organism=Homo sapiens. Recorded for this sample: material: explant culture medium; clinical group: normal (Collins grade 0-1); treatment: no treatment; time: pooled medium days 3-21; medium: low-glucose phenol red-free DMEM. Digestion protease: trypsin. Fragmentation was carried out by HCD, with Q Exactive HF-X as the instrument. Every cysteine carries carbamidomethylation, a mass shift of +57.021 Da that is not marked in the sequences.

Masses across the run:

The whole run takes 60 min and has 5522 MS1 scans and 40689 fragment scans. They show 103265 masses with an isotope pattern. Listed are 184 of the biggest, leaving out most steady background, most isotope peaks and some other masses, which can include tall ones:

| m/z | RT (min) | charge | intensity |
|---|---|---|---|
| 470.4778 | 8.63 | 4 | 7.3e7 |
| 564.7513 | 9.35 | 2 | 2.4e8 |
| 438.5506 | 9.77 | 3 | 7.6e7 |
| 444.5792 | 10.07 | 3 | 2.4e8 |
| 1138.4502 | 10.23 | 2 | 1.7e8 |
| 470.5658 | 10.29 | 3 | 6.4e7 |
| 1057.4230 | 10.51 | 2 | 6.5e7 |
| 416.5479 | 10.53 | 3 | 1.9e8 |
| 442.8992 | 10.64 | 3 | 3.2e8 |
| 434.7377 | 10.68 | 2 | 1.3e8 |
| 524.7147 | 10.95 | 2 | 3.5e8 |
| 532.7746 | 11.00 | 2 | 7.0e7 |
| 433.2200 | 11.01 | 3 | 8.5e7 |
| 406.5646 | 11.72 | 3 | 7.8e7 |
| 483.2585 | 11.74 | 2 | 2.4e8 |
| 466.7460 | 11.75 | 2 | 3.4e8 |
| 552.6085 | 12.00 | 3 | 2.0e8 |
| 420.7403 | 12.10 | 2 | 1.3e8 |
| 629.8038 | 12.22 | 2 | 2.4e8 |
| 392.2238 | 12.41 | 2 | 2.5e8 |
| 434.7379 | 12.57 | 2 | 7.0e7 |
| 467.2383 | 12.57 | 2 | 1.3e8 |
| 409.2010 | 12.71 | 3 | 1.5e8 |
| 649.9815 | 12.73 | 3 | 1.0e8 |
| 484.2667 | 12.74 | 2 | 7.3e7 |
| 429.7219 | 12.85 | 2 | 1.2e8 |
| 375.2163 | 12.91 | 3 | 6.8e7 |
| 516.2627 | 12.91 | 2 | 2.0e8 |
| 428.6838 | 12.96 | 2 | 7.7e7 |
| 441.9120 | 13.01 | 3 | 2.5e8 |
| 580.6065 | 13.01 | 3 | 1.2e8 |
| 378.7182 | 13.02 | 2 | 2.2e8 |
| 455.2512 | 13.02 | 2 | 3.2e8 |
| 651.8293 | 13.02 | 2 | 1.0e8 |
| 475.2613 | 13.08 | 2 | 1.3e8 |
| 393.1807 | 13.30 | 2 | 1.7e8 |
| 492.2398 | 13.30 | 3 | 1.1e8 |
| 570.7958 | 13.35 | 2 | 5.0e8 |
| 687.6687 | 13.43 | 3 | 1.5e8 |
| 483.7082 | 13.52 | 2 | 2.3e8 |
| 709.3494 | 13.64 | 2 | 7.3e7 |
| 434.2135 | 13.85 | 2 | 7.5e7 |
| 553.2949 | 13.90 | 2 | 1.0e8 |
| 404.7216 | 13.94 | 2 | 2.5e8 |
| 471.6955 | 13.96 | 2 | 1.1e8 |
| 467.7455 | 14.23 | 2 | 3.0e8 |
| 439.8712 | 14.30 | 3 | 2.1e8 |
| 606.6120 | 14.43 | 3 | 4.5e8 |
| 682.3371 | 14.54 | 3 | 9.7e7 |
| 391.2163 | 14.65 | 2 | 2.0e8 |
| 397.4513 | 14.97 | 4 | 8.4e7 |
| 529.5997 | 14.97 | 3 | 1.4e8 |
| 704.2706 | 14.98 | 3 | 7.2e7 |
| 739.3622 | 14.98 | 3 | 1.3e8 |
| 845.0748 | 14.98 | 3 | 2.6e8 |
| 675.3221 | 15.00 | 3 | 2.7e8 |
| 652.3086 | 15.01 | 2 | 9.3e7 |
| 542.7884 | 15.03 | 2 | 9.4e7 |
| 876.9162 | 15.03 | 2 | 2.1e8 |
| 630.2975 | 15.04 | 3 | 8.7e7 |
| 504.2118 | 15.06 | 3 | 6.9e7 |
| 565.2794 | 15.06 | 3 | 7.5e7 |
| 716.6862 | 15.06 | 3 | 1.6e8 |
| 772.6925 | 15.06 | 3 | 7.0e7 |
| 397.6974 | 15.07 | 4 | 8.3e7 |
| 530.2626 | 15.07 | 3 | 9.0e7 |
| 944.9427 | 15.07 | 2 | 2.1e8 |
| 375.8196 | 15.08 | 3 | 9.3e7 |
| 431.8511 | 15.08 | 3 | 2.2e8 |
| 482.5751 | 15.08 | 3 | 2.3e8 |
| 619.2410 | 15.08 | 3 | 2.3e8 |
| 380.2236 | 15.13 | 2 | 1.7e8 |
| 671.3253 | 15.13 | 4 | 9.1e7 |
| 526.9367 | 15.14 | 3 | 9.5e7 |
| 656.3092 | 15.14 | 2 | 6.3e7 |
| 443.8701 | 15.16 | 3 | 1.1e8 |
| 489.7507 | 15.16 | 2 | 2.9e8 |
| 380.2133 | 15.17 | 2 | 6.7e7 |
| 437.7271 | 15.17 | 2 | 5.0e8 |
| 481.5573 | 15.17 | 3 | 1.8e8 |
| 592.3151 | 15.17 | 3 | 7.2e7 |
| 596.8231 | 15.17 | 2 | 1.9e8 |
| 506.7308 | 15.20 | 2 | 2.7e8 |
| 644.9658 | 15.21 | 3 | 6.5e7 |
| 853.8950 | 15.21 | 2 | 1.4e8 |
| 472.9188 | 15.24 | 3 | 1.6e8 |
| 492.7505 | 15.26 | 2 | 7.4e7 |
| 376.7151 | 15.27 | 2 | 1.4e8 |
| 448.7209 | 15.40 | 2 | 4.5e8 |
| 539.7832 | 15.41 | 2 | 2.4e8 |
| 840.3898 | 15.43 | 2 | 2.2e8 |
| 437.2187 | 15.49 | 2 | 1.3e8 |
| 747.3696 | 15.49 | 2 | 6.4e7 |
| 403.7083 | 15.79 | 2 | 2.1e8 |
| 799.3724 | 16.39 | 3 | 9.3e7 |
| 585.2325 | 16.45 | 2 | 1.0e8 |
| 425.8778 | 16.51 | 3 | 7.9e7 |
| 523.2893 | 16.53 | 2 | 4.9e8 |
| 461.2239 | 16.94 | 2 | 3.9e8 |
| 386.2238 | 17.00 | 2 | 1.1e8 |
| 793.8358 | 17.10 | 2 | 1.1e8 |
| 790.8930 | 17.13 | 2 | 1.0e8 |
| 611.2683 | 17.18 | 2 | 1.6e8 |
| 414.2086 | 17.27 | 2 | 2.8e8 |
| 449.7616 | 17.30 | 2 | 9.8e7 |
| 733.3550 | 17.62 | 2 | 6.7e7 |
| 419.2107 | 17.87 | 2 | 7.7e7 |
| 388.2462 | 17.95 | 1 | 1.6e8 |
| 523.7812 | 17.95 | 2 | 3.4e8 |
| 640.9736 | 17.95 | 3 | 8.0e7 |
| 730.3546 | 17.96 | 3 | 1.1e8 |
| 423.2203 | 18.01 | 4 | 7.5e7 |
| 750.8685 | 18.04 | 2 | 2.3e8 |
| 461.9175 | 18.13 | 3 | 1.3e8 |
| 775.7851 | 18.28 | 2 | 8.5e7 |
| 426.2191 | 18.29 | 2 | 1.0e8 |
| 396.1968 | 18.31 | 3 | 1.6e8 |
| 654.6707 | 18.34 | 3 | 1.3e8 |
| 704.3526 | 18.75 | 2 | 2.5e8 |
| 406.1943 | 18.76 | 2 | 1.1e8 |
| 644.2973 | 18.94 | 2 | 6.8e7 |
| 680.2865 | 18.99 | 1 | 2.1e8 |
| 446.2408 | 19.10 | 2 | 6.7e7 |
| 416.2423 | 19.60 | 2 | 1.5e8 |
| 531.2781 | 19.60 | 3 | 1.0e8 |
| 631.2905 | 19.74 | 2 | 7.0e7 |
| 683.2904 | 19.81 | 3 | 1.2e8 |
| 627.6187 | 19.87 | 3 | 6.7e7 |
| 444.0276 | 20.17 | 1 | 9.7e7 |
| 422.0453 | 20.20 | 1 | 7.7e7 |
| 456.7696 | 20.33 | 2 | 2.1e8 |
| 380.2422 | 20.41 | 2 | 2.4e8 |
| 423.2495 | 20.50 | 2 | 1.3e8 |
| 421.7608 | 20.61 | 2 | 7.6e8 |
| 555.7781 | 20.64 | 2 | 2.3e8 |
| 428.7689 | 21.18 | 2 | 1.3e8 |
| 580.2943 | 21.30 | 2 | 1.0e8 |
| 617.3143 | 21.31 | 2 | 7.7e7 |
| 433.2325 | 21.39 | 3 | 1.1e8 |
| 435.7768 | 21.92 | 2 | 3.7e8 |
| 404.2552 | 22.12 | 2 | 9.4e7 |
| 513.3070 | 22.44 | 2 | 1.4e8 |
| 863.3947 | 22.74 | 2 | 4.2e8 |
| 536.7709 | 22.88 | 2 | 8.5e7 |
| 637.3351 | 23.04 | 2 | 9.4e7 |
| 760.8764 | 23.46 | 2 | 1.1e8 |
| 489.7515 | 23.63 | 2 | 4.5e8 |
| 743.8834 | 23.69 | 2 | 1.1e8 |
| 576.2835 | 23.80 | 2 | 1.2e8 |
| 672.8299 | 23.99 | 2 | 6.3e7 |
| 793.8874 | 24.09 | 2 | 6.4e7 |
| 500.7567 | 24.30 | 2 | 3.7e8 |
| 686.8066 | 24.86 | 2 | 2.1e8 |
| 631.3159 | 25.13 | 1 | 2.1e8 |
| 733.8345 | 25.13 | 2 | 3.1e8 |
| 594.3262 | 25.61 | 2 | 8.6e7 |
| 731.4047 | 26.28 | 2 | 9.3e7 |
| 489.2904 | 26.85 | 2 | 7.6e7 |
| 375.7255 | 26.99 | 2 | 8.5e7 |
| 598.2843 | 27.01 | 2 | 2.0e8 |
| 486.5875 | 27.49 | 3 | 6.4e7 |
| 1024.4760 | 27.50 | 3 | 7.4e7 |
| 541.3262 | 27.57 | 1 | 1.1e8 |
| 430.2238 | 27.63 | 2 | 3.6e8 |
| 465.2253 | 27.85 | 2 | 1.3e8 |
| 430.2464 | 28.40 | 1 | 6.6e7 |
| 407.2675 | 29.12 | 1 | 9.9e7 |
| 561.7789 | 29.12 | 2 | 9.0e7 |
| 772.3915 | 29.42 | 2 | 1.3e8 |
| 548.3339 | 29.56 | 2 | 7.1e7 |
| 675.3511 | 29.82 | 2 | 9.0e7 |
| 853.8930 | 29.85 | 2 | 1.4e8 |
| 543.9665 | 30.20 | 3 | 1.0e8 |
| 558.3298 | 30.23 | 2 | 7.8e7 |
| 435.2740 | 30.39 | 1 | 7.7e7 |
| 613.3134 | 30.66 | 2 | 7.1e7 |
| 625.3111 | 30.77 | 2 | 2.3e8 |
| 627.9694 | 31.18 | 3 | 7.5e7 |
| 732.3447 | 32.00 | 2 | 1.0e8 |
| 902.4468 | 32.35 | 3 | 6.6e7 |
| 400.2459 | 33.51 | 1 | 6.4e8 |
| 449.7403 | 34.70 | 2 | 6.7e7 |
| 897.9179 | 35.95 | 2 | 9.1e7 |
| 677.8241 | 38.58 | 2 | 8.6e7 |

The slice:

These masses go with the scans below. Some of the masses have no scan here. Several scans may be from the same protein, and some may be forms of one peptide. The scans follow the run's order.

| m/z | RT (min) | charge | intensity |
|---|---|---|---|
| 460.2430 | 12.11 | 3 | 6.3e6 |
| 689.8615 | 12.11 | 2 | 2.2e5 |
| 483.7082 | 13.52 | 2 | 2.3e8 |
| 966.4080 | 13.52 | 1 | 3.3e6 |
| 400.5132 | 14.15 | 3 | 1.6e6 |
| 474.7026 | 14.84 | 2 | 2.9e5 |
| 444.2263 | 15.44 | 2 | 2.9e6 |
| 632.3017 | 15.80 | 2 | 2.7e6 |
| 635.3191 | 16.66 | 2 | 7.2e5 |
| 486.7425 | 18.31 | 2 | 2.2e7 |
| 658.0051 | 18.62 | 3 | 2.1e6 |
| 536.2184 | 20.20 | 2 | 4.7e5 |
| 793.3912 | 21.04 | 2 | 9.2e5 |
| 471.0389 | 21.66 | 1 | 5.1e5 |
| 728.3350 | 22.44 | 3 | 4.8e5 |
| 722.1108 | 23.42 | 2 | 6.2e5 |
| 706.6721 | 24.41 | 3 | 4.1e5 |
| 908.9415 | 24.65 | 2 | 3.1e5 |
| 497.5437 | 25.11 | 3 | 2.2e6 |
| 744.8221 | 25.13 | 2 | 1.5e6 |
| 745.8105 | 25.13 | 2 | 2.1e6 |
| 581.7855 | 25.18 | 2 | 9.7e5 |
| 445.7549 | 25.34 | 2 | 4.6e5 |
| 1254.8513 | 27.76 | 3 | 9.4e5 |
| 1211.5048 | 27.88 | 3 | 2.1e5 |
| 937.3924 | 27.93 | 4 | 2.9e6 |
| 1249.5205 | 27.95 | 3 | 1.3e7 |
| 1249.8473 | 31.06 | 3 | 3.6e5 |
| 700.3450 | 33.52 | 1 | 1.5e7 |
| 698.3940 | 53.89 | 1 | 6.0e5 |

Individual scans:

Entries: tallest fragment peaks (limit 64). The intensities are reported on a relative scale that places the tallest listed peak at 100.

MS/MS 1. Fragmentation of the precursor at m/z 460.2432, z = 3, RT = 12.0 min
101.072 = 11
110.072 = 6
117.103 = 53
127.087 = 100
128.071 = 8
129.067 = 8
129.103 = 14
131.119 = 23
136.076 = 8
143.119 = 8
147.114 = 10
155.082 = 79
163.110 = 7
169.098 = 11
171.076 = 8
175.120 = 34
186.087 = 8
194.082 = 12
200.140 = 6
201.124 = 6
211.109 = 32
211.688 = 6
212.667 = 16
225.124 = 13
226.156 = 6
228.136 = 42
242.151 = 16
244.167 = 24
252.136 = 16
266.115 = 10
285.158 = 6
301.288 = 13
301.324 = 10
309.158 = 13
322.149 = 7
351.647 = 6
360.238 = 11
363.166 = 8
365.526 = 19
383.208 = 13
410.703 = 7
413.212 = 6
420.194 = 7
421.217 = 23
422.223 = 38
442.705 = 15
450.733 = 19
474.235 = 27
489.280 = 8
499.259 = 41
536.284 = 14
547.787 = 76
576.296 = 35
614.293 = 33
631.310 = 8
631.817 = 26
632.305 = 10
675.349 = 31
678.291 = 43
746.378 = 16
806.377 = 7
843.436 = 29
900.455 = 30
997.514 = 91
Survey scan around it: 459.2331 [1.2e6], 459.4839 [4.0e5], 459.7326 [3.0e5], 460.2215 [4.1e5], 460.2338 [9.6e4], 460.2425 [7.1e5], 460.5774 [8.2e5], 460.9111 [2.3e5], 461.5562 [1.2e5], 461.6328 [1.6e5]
Matched peaks: 101.072 = Imm-Q; 127.087 = internal-GP-28; 129.067 = internal-AG; 155.082 = internal-GP; 169.098 = internal-PA; 175.120 = y1; 186.087 = internal-QG; 200.140 = a2; 211.109 = b2-17; 228.136 = b2; 252.136 = internal-GPP; 285.158 = b3; 309.158 = internal-GPPG; 360.238 = y3; 365.526 = y11^3; 413.212 = y8-18^2; 422.223 = y8^2; 450.733 = y9^2; 489.280 = y4; 499.259 = y10^2; 536.284 = b6; 547.787 = y11^2; 576.296 = y12^2; 631.817 = y13-17^2; 675.349 = y6; 746.378 = y7; 843.436 = y8; 900.455 = y9; 997.514 = y10
Candidate: VQGPPGPAGEEGKR [0.99]
Protein: Collagen alpha-1(I) chain (COL1A1, P02452)

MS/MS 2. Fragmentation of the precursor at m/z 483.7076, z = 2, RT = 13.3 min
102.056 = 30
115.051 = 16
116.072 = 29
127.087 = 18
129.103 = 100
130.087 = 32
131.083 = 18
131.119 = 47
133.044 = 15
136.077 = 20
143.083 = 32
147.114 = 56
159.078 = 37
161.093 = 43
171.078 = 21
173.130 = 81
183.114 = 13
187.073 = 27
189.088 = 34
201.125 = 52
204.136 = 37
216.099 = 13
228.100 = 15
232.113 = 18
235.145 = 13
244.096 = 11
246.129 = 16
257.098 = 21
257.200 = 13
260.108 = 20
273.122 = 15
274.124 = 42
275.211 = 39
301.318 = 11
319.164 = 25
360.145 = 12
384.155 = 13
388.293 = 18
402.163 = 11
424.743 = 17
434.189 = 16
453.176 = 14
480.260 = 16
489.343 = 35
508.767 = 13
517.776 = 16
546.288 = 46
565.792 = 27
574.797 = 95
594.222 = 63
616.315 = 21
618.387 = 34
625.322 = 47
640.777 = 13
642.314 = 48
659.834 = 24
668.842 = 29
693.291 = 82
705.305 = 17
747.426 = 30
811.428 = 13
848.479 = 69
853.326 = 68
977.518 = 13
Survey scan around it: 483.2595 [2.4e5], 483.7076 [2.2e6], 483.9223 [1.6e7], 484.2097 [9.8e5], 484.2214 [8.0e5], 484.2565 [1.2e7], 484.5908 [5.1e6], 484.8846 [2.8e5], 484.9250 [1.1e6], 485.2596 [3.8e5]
Matched peaks: 129.103 = y1-18; 130.087 = y1-17; 133.044 = Imm-C(cam); 147.114 = y1; 204.136 = y2; 246.129 = a2; 274.124 = b2; 319.164 = y3; 434.189 = y4; 594.222 = y5; 693.291 = y6; 853.326 = y7
Candidate: ICVCDN(+0.98)GK [0.99]
Protein: Collagen alpha-1(I) chain (COL1A1, P02452)

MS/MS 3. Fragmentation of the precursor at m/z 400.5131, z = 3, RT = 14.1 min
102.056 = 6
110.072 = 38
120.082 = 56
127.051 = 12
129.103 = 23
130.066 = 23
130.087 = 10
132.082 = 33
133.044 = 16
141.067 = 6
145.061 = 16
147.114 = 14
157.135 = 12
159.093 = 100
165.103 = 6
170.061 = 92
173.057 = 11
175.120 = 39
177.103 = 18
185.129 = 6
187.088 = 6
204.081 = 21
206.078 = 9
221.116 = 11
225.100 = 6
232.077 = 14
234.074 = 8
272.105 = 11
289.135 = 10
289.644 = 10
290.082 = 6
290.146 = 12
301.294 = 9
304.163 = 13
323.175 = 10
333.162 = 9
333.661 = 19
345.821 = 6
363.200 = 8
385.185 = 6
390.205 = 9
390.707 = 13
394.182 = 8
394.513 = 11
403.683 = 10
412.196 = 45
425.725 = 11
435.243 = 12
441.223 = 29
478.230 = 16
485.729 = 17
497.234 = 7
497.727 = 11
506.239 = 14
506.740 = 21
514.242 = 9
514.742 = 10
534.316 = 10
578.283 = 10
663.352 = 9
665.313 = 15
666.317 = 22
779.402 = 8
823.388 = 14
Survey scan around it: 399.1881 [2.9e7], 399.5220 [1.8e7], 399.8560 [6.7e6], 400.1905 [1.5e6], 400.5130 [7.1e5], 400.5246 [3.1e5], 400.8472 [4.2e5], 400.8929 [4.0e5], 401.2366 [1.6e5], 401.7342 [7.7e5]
Matched peaks: 102.056 = Imm-E; 120.082 = Imm-F; 129.103 = y1-18; 130.087 = y1-17; 133.044 = Imm-C(cam); 145.061 = a2; 147.114 = y1; 173.057 = b2; 323.175 = y5-18^2; 394.513 = p-18^3; 403.683 = y6-17^2; 412.196 = y6^2; 435.243 = y3; 485.729 = y7^2; 514.242 = y8^2; 514.742 = y8^2+i; 534.316 = y4; 663.352 = y5; 823.388 = y6
Candidate: DGGFCEVCKK [0.99]
Protein: Prosaposin (PSAP, P07602)

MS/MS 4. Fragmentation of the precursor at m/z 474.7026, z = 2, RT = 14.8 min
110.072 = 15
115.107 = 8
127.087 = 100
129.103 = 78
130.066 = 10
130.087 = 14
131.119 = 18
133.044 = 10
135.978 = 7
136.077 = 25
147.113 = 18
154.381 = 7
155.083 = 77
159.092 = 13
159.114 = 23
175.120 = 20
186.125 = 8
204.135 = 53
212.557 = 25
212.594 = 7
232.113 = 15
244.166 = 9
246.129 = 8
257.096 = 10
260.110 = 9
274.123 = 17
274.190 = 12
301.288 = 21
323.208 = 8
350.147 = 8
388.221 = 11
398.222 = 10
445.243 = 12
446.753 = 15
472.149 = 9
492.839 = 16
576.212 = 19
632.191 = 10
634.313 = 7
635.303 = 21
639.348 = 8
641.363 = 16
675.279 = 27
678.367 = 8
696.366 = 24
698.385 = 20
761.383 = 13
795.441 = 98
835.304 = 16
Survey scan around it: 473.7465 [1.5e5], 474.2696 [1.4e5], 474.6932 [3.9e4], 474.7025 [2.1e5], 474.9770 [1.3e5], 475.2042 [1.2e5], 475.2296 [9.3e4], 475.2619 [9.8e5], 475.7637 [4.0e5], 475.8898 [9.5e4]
Compared with scan 2, this peptide measures about 18.01 Da lighter. The peaks in common include that scan's b2, y1 and y2. Shifted by that mass: scan 2's y5 to 576.212, y6 to 675.279, y7 to 835.304.
Matched peaks: 129.103 = y1-18; 130.087 = y1-17; 133.044 = Imm-C(cam); 147.113 = y1; 186.125 = y2-18; 204.135 = y2; 246.129 = a2; 274.123 = b2; 576.212 = y5; 675.279 = y6; 835.304 = y7
Candidate: ICVCDN(-17.03)GK [0.75]
Protein: Collagen alpha-1(I) chain (COL1A1, P02452), if the peptide is right

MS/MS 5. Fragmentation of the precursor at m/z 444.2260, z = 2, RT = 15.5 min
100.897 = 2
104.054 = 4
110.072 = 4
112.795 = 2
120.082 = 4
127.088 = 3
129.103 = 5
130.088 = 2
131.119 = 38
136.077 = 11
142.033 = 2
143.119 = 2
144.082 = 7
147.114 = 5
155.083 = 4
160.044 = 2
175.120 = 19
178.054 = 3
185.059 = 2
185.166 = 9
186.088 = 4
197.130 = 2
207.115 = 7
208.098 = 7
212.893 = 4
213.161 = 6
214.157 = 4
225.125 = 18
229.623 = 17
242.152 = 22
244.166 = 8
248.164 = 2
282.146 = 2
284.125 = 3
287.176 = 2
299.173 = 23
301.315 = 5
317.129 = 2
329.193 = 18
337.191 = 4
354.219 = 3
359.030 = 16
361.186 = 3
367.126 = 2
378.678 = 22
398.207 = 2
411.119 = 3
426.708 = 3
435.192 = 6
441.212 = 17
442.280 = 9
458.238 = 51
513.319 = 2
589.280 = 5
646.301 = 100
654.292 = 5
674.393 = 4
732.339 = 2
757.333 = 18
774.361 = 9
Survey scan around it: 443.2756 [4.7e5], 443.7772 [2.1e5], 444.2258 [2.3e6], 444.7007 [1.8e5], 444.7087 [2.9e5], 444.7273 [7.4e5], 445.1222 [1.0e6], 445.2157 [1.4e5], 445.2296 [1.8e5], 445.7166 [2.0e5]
Matched peaks: 104.054 = Imm-M; 127.088 = internal-PG-28; 155.083 = internal-PG; 175.120 = y1; 186.088 = internal-QG; 214.157 = a2; 225.125 = b2-17; 229.623 = y4^2; 242.152 = b2; 282.146 = b3-17; 284.125 = internal-PGE; 299.173 = b3; 317.129 = internal-QGM; 361.186 = y3; 378.678 = y7-18^2; 441.212 = y4-17; 458.238 = y4; 589.280 = y5; 646.301 = y6; 757.333 = y7-17; 774.361 = y7
Candidate: LQGMPGER [0.99]
Protein: Collagen alpha-1(I) chain (COL1A1, P02452) (or a close relative)

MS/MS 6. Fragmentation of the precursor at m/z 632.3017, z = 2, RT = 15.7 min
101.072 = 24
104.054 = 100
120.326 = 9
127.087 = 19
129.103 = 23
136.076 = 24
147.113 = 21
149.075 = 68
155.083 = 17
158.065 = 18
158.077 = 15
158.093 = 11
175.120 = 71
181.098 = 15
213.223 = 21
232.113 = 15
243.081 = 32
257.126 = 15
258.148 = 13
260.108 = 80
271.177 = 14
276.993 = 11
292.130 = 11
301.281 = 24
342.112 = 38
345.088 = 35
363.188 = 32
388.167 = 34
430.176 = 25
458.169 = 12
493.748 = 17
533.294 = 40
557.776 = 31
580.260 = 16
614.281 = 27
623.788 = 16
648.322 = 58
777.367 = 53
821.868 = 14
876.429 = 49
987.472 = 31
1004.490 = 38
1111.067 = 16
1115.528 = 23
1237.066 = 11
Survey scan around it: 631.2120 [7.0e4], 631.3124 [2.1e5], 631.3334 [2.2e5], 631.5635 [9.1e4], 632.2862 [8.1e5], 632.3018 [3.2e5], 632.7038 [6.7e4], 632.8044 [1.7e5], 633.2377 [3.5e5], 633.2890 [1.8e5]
Matched peaks: 101.072 = Imm-Q; 104.054 = Imm-M; 129.103 = y1-18; 147.113 = y1; 232.113 = a2; 243.081 = b2-17; 257.126 = internal-QQ; 258.148 = y2-18; 260.108 = b2; 363.188 = y3; 388.167 = b3; 493.748 = y9-18^2; 533.294 = y5; 557.776 = y10-18^2; 623.788 = p-17^2; 648.322 = y6; 777.367 = y7; 876.429 = y8; 987.472 = y9-17; 1004.490 = y9; 1115.528 = y10-17
Candidate: MQQVEN(+0.98)GLSEK [0.99]
Protein: Plasma serine protease inhibitor (SERPINA5, P05154)

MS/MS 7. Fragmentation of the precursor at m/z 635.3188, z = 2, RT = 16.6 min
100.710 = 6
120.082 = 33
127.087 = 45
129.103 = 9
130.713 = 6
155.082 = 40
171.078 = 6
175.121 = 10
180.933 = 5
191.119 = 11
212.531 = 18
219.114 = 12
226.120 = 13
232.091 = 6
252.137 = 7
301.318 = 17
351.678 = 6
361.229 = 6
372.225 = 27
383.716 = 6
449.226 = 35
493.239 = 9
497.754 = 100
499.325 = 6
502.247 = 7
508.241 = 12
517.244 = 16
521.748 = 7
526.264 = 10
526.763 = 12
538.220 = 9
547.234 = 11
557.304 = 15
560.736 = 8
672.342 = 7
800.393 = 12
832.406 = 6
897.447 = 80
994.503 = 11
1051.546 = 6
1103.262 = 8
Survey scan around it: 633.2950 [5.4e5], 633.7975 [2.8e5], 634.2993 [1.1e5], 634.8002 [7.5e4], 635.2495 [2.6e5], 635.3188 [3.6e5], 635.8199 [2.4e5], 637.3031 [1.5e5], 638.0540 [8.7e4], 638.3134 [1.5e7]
Matched peaks: 120.082 = Imm-F; 127.087 = internal-GP-28; 129.103 = y1-18; 155.082 = internal-GP; 191.119 = a2; 219.114 = b2; 226.120 = internal-QP; 252.137 = internal-GPP; 372.225 = y4; 449.226 = y10^2; 497.754 = y11^2; 526.264 = y12^2; 526.763 = y12^2+i; 557.304 = y6; 672.342 = y7; 800.393 = y9; 897.447 = y10; 994.503 = y11
Candidate: FAGPPGADGQPGAK [0.99]
Protein: Collagen alpha-1(I) chain (COL1A1, P02452) (or a close relative)

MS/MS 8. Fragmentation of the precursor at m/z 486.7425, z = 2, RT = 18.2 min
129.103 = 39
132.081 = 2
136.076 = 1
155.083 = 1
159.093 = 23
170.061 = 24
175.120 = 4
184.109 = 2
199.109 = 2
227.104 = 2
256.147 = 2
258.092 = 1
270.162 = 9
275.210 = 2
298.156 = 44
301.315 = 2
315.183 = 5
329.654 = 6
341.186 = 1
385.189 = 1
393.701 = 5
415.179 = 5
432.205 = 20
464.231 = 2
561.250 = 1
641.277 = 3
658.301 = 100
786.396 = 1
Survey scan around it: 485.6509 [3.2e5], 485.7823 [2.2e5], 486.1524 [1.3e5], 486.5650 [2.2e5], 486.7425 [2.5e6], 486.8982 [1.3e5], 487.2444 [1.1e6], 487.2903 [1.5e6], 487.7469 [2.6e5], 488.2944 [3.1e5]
Matched peaks: 159.093 = Imm-W; 175.120 = y1; 199.109 = internal-PE-28; 227.104 = internal-PE; 258.092 = internal-PC; 298.156 = b2-17; 315.183 = b2; 329.654 = y5^2; 385.189 = y6-17^2; 393.701 = y6^2; 415.179 = y3-17; 432.205 = y3; 561.250 = y4; 641.277 = y5-17; 658.301 = y5; 786.396 = y6
Candidate: WKPEPCR [0.99]
Protein: Collagen alpha-1(I) chain (COL1A1, P02452) (or a close relative)

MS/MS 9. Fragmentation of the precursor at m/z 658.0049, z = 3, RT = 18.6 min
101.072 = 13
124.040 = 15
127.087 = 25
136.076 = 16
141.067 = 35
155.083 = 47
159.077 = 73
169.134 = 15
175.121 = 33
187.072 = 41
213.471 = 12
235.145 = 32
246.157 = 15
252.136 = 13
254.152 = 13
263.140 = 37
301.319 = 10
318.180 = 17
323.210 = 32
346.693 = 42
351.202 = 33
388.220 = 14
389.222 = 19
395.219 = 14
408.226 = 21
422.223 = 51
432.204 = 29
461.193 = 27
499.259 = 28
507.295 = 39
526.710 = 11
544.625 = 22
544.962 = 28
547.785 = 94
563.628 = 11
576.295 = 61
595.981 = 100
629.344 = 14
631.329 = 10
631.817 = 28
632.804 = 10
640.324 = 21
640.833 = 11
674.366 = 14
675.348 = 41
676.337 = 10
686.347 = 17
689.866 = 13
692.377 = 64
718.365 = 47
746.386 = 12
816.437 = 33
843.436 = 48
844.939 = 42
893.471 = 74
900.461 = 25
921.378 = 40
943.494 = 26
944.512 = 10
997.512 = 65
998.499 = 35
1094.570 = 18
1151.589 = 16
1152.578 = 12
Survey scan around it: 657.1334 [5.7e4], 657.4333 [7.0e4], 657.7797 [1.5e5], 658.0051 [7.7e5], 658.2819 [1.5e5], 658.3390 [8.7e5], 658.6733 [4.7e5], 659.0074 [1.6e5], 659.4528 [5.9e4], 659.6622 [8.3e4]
Relative to scan 1, this peptide measures about 593.29 Da heavier. Recurring here: that scan's y7, y8, y8^2, y9, y10, y10^2, y11^2 and y12^2.
Matched peaks: 101.072 = Imm-Q; 127.087 = internal-PG-28; 155.083 = internal-PG; 159.077 = a2; 175.121 = y1; 187.072 = b2; 252.136 = internal-PGP; 254.152 = internal-GPV; 351.202 = internal-PGPV; 408.226 = internal-PGPVG; 422.223 = y8^2; 499.259 = y10^2; 507.295 = internal-PGPVGV; 547.785 = y11^2; 563.628 = y18^3; 576.295 = y12^2; 595.981 = y19^3; 631.329 = y13-18^2; 631.817 = y13-17^2; 640.324 = y13^2; 675.348 = y6; 689.866 = y14^2; 718.365 = y15^2; 746.386 = y7; 816.437 = y17^2; 843.436 = y8; 844.939 = y18^2; 893.471 = y19^2; 900.461 = y9; 997.512 = y10; 1094.570 = y11; 1151.589 = y12
Candidate: GEPGPVGVQGPPGPAGEEGKR [0.99]
Protein: Collagen alpha-1(I) chain (COL1A1, P02452)

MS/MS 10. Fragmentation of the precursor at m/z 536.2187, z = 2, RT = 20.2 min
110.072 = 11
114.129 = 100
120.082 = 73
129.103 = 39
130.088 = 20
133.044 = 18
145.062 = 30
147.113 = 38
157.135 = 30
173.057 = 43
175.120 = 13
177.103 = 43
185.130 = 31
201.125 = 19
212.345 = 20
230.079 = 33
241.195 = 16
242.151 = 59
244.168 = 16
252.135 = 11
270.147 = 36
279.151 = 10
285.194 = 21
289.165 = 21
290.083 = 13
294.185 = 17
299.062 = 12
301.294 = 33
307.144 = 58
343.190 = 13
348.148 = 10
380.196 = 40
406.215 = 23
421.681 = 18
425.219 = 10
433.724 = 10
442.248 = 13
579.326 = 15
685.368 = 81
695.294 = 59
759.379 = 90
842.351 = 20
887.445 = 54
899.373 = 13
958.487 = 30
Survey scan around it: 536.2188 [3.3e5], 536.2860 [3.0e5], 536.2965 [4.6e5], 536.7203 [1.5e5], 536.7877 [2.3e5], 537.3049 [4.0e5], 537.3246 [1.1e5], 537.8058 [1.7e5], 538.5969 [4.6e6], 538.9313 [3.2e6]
Against scan 3, this peptide measures about 128.09 Da lighter. Recurring here: that scan's b2 and y1. Shifted by that mass, divided by the ion's charge: scan 3's y3 to 307.144 (y2 here), y4 to 406.215 (y3 here), y6 to 695.294 (y5 here), y6^2 to 348.148 (y5^2 here), y7^2 to 421.681 (y6^2 here).
Matched peaks: 120.082 = Imm-F; 129.103 = y1-18; 130.088 = y1-17; 133.044 = Imm-C(cam); 145.062 = a2; 147.113 = y1; 173.057 = b2; 230.079 = b3; 307.144 = y2; 348.148 = y5^2; 406.215 = y3; 421.681 = y6^2; 695.294 = y5; 842.351 = y6; 899.373 = y7
Candidate: DGGFCEVCK [0.99]
Protein: Prosaposin (PSAP, P07602)

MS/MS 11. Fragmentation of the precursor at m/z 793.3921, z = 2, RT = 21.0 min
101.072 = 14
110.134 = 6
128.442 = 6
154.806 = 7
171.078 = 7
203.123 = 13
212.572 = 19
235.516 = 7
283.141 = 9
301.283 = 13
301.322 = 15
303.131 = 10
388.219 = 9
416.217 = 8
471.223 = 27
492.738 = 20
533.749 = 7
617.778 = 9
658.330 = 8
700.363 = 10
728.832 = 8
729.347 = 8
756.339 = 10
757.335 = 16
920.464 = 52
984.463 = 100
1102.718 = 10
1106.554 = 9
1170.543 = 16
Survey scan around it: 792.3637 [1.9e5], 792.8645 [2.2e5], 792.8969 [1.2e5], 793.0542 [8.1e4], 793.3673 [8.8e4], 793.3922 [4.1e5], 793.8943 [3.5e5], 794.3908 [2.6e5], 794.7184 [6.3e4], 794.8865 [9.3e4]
Matched peaks: 171.078 = b2-18; 303.131 = b4; 388.219 = a5; 416.217 = b5; 492.738 = y10^2; 533.749 = y11-17^2; 920.464 = y10-64; 984.463 = y10; 1106.554 = b13-64; 1170.543 = b13
Candidate: STGGISVP(+15.99)GPM(+15.99)GPSGPR [0.15]; STGGISVP(+15.99)GP(+15.99)MGPSGPR [0.05]; STGGISVP(+15.99)GPMGP(+15.99)SGPR [0.05]; STGGISVP(+15.99)GPMGPSGP(+15.99)R [0.05]
These differ only in where the modification sits.
Protein: Collagen alpha-1(I) chain (COL1A1, P02452), if the peptide is right

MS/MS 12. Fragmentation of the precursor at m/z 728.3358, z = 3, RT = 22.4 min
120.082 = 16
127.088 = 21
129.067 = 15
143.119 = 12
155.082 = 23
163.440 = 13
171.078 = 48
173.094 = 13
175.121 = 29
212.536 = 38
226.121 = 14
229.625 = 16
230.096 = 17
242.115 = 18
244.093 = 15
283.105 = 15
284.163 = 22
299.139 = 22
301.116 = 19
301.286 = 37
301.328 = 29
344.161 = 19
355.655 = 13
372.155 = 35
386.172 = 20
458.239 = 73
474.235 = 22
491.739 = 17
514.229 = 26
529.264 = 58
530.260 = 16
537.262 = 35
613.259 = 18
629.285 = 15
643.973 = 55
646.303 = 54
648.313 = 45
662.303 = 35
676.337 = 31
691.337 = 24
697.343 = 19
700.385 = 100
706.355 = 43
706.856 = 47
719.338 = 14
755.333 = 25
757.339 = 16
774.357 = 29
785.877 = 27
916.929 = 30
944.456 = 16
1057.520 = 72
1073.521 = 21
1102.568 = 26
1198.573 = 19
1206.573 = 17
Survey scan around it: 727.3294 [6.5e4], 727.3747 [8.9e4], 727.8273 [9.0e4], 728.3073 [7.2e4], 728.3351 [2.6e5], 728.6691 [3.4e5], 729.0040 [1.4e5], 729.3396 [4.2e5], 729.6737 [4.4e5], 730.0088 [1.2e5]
Matched peaks: 175.121 = y1; 229.625 = y4^2; 242.115 = internal-GAP(+15.99); 244.093 = b3; 283.105 = b4-18; 284.163 = internal-P(+15.99)GL; 299.139 = internal-GAP(+15.99)G; 301.116 = b4; 344.161 = y3-17; 372.155 = b5; 386.172 = internal-P(+15.99)GSQ; 458.239 = y4; 514.229 = internal-P(+15.99)GSQGA; 529.264 = y10^2; 613.259 = b8; 629.285 = y6-17; 646.303 = y6; 648.313 = y13-18^2; 757.339 = y7-17; 774.357 = y7; 785.877 = y16^2; 944.456 = y9; 1057.520 = y10
Candidate: GDAGAP(+15.99)GAP(+15.99)GSQGAP(+15.99)GLQGMPGER [0.40]
Protein: Collagen alpha-1(I) chain (COL1A1, P02452), if the peptide is right

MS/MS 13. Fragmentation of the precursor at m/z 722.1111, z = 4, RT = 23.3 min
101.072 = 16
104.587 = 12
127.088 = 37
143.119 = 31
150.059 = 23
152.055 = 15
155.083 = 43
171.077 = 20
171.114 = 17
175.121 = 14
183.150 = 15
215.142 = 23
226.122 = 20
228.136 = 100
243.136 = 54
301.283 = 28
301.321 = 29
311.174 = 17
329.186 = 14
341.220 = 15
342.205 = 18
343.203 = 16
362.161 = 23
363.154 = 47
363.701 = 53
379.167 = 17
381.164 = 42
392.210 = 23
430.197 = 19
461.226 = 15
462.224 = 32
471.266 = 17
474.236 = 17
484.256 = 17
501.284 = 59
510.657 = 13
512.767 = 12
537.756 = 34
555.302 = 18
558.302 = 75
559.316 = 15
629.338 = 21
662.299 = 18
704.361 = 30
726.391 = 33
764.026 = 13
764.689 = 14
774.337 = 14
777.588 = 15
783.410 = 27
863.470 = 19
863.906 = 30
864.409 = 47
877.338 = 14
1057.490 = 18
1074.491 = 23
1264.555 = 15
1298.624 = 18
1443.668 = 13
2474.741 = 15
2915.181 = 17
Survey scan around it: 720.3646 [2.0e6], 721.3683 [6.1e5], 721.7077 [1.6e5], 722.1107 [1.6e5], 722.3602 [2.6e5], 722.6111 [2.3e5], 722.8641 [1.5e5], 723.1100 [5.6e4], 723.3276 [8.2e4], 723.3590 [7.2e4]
Matched peaks: 143.119 = a2; 171.114 = b2; 175.121 = y1; 226.122 = internal-GPA; 311.174 = b4-18; 329.186 = b4; 363.701 = y8^2; 392.210 = y9^2; 430.197 = internal-DKGE; 484.256 = y11^2; 501.284 = y5; 512.767 = y12^2; 558.302 = y6; 629.338 = y7; 704.361 = y16-18^2; 726.391 = y8; 764.026 = y26^3; 783.410 = y9; 863.470 = b10; 1298.624 = y30-18^2
Candidate: GLTGPIGPP(+15.99)GP(+15.99)AGAP(+15.99)GDKGESGPSGPAGPTGAR [0.20]; GLTGPIGPP(+15.99)GPAGAP(+15.99)GDKGESGP(+15.99)SGPAGPTGAR [0.10]
These differ only in where the modification sits.
Protein: Collagen alpha-1(I) chain (COL1A1, P02452), if the peptide is right

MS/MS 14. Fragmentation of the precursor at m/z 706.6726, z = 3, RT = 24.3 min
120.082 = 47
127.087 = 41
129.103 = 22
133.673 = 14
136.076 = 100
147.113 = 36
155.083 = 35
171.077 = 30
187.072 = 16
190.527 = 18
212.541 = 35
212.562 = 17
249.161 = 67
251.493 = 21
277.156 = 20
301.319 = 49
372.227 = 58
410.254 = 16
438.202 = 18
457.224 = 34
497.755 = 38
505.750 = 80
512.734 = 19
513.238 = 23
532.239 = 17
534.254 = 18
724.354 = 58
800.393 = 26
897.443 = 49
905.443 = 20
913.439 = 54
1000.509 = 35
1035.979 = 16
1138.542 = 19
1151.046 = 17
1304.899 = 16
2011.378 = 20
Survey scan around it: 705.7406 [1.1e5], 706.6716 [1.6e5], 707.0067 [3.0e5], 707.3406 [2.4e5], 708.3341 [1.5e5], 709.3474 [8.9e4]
Matched peaks: 120.082 = Imm-F; 129.103 = y1-18; 147.113 = y1; 187.072 = b2; 372.227 = y4; 438.202 = b5; 457.224 = y10^2; 505.750 = y11^2; 800.393 = y9; 913.439 = y10; 1138.542 = y13
Candidate: GEPGPP(+15.99)GPAGFAGPP(+15.99)GADGQPGAK [0.25]; GEP(+15.99)GPPGPAGFAGPP(+15.99)GADGQPGAK [0.10]
These differ only in where the modification sits.
Protein: Collagen alpha-1(I) chain (COL1A1, P02452), if the peptide is right

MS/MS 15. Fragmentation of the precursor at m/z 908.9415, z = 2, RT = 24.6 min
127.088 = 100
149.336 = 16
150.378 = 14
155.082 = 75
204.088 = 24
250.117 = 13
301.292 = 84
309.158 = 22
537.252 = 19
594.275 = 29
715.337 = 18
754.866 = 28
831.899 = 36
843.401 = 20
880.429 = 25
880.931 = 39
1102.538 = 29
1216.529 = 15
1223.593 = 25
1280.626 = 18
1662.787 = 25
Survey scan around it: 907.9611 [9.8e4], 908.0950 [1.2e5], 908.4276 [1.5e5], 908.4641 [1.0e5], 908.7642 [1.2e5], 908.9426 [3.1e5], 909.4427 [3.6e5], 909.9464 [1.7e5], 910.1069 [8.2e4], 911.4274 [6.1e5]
Matched peaks: 127.088 = a2; 155.082 = b2; 309.158 = b4; 537.252 = b6; 594.275 = b7; 715.337 = y7; 754.866 = y16^2; 831.899 = y18^2; 843.401 = y9; 880.429 = y19^2; 880.931 = y19^2+i; 1102.538 = b13; 1223.593 = y13; 1280.626 = y14; 1662.787 = y18
Candidate: GPPGPMGPP(+15.99)GLAGPP(+15.99)GESGR [0.35]
Protein: Collagen alpha-1(I) chain (COL1A1, P02452), if the peptide is right

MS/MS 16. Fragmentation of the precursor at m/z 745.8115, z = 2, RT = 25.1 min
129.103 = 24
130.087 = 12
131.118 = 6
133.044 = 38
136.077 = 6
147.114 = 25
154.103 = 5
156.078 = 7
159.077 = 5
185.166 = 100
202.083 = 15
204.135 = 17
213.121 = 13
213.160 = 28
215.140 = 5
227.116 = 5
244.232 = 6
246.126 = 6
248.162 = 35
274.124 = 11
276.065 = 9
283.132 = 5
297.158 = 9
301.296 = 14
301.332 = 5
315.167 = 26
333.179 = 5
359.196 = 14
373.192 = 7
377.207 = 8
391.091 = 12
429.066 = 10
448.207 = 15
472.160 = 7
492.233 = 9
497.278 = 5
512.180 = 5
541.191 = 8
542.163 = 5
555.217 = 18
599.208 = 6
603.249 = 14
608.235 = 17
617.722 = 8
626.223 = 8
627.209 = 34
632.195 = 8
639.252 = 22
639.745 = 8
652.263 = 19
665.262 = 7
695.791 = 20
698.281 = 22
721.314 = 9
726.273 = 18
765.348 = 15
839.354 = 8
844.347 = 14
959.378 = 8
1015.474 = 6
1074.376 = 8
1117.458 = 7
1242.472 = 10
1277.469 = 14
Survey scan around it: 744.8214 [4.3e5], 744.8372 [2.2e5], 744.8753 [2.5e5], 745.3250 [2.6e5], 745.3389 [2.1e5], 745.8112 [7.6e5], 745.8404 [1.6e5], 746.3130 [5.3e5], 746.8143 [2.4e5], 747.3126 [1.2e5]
Matched peaks: 129.103 = y1-18; 130.087 = y1-17; 133.044 = Imm-C(cam); 147.114 = y1; 185.166 = a2; 213.160 = b2; 248.162 = y2; 359.196 = y3-18; 373.192 = b3; 377.207 = y3; 492.233 = y4; 512.180 = b4; 599.208 = a5; 627.209 = b5; 652.263 = y5; 698.281 = a6; 726.273 = b6; 765.348 = y6; 839.354 = b7
Candidate: VLCDDVICDETK, carrying an aluminium ion in place of three protons (+23.958 Da) at an undetermined site [0.90]
Protein: Collagen alpha-1(I) chain (COL1A1, P02452)

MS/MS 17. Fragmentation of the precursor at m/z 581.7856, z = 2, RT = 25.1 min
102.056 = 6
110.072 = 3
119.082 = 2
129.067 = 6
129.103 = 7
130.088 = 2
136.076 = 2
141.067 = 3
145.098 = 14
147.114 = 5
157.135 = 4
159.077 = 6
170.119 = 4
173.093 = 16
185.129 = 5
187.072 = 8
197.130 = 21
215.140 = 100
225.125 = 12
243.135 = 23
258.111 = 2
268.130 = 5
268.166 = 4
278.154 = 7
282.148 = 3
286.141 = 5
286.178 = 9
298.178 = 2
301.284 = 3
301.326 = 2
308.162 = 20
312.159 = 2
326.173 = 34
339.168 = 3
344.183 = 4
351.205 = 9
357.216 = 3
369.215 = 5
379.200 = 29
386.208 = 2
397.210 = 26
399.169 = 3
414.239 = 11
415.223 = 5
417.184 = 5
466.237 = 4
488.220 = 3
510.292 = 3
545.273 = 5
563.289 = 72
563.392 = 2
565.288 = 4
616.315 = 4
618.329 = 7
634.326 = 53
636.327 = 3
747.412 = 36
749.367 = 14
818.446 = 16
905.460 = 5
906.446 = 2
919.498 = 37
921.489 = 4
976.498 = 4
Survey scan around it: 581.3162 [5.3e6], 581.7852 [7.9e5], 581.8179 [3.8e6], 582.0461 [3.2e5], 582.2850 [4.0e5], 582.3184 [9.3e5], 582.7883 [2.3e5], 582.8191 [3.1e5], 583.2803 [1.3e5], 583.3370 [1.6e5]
Matched peaks: none made
Candidate: unknown

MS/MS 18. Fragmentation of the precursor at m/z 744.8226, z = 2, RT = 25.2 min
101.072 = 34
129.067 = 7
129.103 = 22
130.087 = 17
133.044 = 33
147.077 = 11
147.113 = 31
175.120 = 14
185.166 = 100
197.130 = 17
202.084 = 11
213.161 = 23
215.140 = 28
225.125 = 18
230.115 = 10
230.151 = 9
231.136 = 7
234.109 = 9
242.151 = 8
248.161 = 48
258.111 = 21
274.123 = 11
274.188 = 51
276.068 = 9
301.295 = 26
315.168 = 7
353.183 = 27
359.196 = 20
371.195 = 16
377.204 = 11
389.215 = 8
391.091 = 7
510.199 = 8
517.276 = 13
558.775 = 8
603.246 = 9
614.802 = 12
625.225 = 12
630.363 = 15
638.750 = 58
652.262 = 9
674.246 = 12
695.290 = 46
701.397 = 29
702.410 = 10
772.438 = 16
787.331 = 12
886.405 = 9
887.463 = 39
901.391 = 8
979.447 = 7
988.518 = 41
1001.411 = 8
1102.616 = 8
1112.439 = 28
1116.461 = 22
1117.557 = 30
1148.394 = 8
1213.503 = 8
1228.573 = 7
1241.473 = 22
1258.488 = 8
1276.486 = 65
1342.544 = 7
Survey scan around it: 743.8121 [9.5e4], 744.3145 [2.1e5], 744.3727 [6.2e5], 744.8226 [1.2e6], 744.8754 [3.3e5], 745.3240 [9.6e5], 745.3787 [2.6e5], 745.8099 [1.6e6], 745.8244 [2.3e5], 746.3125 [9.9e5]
Relative to scan 16, the neutral mass is about 1.98 Da lighter. The peaks in common include scan 16's b2, y1, y2 and y3.
Matched peaks: 129.103 = y1-18; 130.087 = y1-17; 133.044 = Imm-C(cam); 147.113 = y1; 185.166 = a2; 213.161 = b2; 230.151 = y2-18; 231.136 = y2-17; 248.161 = y2; 274.123 = internal-LC; 276.068 = internal-CD; 359.196 = y3-18; 377.204 = y3; 391.091 = internal-CDD; 510.199 = internal-VICD(+21.98); 603.246 = b5; 638.750 = y10^2; 674.246 = y5; 695.290 = y11^2; 787.331 = y6; 886.405 = y7; 1112.439 = b9; 1116.461 = y9; 1241.473 = b10; 1258.488 = y10-18; 1276.486 = y10; 1342.544 = b11
Candidate: VLCDDVICDETK, carrying a sodium ion in place of a proton (+21.982 Da) at an undetermined site [0.90]
Protein: Collagen alpha-1(I) chain (COL1A1, P02452)

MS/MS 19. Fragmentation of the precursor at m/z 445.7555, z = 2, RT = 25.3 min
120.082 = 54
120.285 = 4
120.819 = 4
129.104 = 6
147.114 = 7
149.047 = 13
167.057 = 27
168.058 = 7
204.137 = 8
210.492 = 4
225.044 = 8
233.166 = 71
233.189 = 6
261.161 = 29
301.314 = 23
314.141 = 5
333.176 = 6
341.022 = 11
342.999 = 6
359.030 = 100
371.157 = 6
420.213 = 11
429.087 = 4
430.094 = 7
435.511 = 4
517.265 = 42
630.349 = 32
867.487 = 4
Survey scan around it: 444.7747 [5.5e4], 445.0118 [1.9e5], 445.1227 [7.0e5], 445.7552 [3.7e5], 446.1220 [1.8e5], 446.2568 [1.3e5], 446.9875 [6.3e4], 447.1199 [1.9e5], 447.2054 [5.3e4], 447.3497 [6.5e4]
Matched peaks: 120.082 = Imm-F; 129.104 = y1-18; 147.114 = y1; 204.137 = y2; 233.166 = a2; 261.161 = b2; 333.176 = y3; 371.157 = internal-PSEG; 420.213 = y4; 517.265 = y5; 630.349 = y6
Candidate: FILPSEGK [0.99]
Protein: Plasma serine protease inhibitor (SERPINA5, P05154)

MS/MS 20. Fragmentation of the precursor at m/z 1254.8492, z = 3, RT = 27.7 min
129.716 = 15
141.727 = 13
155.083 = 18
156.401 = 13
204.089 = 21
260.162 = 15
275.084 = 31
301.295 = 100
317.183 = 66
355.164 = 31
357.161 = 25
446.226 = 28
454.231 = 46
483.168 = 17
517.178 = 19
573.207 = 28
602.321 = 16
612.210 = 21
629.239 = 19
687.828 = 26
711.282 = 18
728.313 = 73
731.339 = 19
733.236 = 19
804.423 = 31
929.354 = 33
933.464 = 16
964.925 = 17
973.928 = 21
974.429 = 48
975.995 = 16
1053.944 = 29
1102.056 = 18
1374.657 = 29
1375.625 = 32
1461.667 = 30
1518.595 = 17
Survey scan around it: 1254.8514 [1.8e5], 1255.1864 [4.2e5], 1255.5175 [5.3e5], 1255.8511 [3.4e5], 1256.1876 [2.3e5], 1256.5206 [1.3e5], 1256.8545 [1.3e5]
Matched peaks: 155.083 = internal-PG; 260.162 = y2; 275.084 = b2; 317.183 = y3; 355.164 = internal-PGAE; 357.161 = internal-CPV; 446.226 = y4; 454.231 = internal-PGAEV; 483.168 = b5-17; 602.321 = y6; 612.210 = b6-17; 629.239 = b6; 687.828 = y13^2; 711.282 = b7-17; 728.313 = b7; 731.339 = y14^2; 733.236 = internal-PEGECC; 804.423 = y8; 933.464 = y9; 964.925 = y19-18^2; 973.928 = y19^2; 974.429 = y19^2+i; 1053.944 = y20^2; 1374.657 = y13; 1461.667 = y14
Candidate: NCPGAEVPEGECCPVCPDGSESPTDQETTGVEGP(+15.99)K [0.40]
Protein: Collagen alpha-1(I) chain (COL1A1, P02452), if the peptide is right

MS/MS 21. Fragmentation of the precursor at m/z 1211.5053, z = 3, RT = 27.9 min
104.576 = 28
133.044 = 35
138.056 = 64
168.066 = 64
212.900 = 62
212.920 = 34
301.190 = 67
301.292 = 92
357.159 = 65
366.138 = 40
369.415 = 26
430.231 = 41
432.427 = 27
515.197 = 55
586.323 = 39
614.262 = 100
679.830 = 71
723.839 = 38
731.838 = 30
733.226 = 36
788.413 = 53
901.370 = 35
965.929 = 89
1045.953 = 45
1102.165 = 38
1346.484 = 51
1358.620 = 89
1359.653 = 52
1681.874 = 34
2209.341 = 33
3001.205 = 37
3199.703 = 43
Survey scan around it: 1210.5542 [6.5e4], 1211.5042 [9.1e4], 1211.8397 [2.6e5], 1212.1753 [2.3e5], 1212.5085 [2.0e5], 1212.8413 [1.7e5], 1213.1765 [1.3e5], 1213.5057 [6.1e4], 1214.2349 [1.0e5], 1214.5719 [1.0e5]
Matched peaks: 133.044 = a1; 301.190 = y3; 357.159 = internal-CPV; 430.231 = y4; 515.197 = b5; 586.323 = y6; 614.262 = b6; 679.830 = y13^2; 733.226 = internal-PEGECC; 788.413 = y8; 965.929 = y19^2; 1045.953 = y20^2; 1346.484 = b12; 1358.620 = y13; 3001.205 = y28-18
Candidate: CPGAEVPEGECCPVCPDGSESPTDQETTGVEGPK [0.90]
Protein: Collagen alpha-1(I) chain (COL1A1, P02452)

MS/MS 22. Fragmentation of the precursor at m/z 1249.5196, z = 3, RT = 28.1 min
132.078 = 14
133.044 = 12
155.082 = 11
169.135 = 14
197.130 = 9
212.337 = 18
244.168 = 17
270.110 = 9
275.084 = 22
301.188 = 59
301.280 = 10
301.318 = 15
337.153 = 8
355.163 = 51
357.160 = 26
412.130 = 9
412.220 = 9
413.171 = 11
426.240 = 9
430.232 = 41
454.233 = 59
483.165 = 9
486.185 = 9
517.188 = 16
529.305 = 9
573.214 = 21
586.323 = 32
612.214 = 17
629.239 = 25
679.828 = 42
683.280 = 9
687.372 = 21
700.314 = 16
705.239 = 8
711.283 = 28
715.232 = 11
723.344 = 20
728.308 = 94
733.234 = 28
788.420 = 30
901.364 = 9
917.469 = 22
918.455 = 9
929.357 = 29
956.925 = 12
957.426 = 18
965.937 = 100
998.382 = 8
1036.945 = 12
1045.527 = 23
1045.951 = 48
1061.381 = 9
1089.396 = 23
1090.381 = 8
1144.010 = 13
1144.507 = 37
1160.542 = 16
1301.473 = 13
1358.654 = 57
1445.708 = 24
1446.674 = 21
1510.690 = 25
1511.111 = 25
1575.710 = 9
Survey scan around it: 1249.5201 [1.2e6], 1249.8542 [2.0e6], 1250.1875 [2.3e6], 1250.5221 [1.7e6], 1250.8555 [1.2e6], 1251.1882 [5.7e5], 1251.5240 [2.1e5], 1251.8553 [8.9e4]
Against scan 21, this peptide measures about 114.04 Da heavier. Shared peaks include that scan's y3, y4, y6, y8, y13^2, y19^2 and y20^2. Moved by the same mass: scan 21's b5 to 629.239 (b6 here), b6 to 728.308 (b7 here).
Matched peaks: 133.044 = Imm-C(cam); 155.082 = internal-PG; 169.135 = internal-VP-28; 197.130 = internal-VP; 244.168 = y2; 270.110 = internal-PDG; 275.084 = b2; 301.188 = y3; 355.163 = internal-PGAE; 357.160 = internal-CPV; 412.130 = b4-17; 412.220 = y4-18; 413.171 = internal-PEGE; 430.232 = y4; 454.233 = internal-PGAEV; 483.165 = b5-17; 486.185 = internal-PDGSE; 529.305 = y5; 586.323 = y6; 612.214 = b6-17; 629.239 = b6; 679.828 = y13^2; 687.372 = y7; 700.314 = a7; 711.283 = b7-17; 723.344 = y14^2; 728.308 = b7; 733.234 = internal-PEGECC; 788.420 = y8; 917.469 = y9; 956.925 = y19-18^2; 957.426 = y19-17^2; 965.937 = y19^2; 1036.945 = y20-18^2; 1045.527 = y10; 1045.951 = y20^2; 1144.010 = y22^2; 1160.542 = y11; 1358.654 = y13
Candidate: NCPGAEVPEGECCPVCPDGSESPTDQETTGVEGPK [0.99]
Protein: Collagen alpha-1(I) chain (COL1A1, P02452)

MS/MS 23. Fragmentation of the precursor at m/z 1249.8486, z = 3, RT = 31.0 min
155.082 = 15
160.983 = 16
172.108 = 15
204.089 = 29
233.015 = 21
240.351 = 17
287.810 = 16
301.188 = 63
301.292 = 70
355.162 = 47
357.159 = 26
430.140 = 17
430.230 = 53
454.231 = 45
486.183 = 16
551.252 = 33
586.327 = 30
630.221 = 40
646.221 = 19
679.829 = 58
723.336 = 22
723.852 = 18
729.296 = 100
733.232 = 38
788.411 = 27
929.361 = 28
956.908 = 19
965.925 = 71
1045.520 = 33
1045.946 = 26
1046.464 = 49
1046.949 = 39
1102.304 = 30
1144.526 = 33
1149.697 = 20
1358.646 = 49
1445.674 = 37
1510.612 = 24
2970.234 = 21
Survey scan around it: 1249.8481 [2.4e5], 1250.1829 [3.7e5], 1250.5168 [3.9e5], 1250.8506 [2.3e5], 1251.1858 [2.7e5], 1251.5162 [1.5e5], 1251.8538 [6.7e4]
Compared with scan 22, the neutral mass is about 0.99 Da heavier. The peaks in common include that scan's y6, y8, y10, y13, y13^2, y14^2, y19^2 and y20^2. Moved by the same mass: scan 22's b6 to 630.221, b7 to 729.296.
Matched peaks: 155.082 = internal-PG; 301.188 = y3; 355.162 = internal-PGAE; 357.159 = internal-CPV; 430.140 = b4; 430.230 = y4; 454.231 = internal-PGAEV; 486.183 = internal-PDGSE; 586.327 = y6; 630.221 = b6; 679.829 = y13^2; 723.336 = y14^2; 729.296 = b7; 733.232 = internal-PEGECC; 788.411 = y8; 965.925 = y19^2; 1045.520 = y10; 1045.946 = y20^2; 1358.646 = y13; 1445.674 = y14
Candidate: N(+0.98)CPGAEVPEGECCPVCPDGSESPTDQETTGVEGPK [0.85]
Protein: Collagen alpha-1(I) chain (COL1A1, P02452)

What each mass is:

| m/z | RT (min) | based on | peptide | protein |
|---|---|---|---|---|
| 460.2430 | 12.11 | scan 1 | VQGPPGPAGEEGKR | COL1A1 |
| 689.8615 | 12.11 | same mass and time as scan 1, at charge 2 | VQGPPGPAGEEGKR | COL1A1 |
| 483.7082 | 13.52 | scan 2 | ICVCDN(+0.98)GK | COL1A1 |
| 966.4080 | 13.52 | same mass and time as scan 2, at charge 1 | ICVCDN(+0.98)GK | COL1A1 |
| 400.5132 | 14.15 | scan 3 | DGGFCEVCKK | PSAP |
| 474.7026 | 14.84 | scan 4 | ICVCDN(-17.03)GK (uncertain) | COL1A1, if the peptide is right |
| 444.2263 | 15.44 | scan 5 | LQGMPGER | COL1A1 (or a close relative) |
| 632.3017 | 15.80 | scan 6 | MQQVEN(+0.98)GLSEK | SERPINA5 |
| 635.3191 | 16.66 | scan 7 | FAGPPGADGQPGAK | COL1A1 (or a close relative) |
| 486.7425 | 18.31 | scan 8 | WKPEPCR | COL1A1 (or a close relative) |
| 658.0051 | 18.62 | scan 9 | GEPGPVGVQGPPGPAGEEGKR | COL1A1 |
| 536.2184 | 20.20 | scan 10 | DGGFCEVCK | PSAP |
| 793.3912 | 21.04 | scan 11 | STGGISVP(+15.99)GPM(+15.99)GPSGPR (only a guess) | COL1A1, if the peptide is right |
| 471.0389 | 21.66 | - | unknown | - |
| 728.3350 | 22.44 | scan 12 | GDAGAP(+15.99)GAP(+15.99)GSQGAP(+15.99)GLQGMPGER (only a guess) | COL1A1, if the peptide is right |
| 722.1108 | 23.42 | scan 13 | GLTGPIGPP(+15.99)GP(+15.99)AGAP(+15.99)GDKGESGPSGPAGPTGAR (only a guess) | COL1A1, if the peptide is right |
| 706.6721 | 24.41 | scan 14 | GEPGPP(+15.99)GPAGFAGPP(+15.99)GADGQPGAK (only a guess) | COL1A1, if the peptide is right |
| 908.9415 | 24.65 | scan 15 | GPPGPMGPP(+15.99)GLAGPP(+15.99)GESGR (only a guess) | COL1A1, if the peptide is right |
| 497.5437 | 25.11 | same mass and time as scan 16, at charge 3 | VLCDDVICDETK + an aluminium ion in place of three protons (+23.958 Da) (site open) | COL1A1 |
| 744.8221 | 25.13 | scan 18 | VLCDDVICDETK and a sodium ion in place of a proton (+21.982 Da), position not fixed by the fragments | COL1A1 |
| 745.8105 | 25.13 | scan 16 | VLCDDVICDETK + an aluminium ion in place of three protons (+23.958 Da) (site open) | COL1A1 |
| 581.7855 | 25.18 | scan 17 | unknown | - |
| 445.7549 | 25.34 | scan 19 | FILPSEGK | SERPINA5 |
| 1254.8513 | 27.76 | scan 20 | NCPGAEVPEGECCPVCPDGSESPTDQETTGVEGP(+15.99)K (only a guess) | COL1A1, if the peptide is right |
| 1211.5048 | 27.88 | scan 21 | CPGAEVPEGECCPVCPDGSESPTDQETTGVEGPK | COL1A1 |
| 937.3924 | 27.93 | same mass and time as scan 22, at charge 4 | NCPGAEVPEGECCPVCPDGSESPTDQETTGVEGPK | COL1A1 |
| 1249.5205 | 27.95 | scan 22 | NCPGAEVPEGECCPVCPDGSESPTDQETTGVEGPK | COL1A1 |
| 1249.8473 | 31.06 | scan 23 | N(+0.98)CPGAEVPEGECCPVCPDGSESPTDQETTGVEGPK | COL1A1 |
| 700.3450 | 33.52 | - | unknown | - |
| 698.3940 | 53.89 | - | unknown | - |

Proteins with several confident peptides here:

- Scans 1, 2, 5, 7, 8, 9, 16, 18, 21, 22 and 23: 9 peptides of Collagen alpha-1(I) chain (COL1A1, P02452). These scans cover residues 53-114, 449-469, 726-733 and 813-826 of its 1464 residues. 3 of the peptides could also come from a close relative. Scans 4, 11, 12, 13, 14, 15 and 20 may belong here too.
- Scans 3 and 10: 2 peptides of Prosaposin (PSAP, P07602). These scans cover residues 405-414 of its 524 residues.
- Scans 6 and 19: 2 peptides of Plasma serine protease inhibitor (SERPINA5, P05154). These scans cover residues 267-285 of its 406 residues.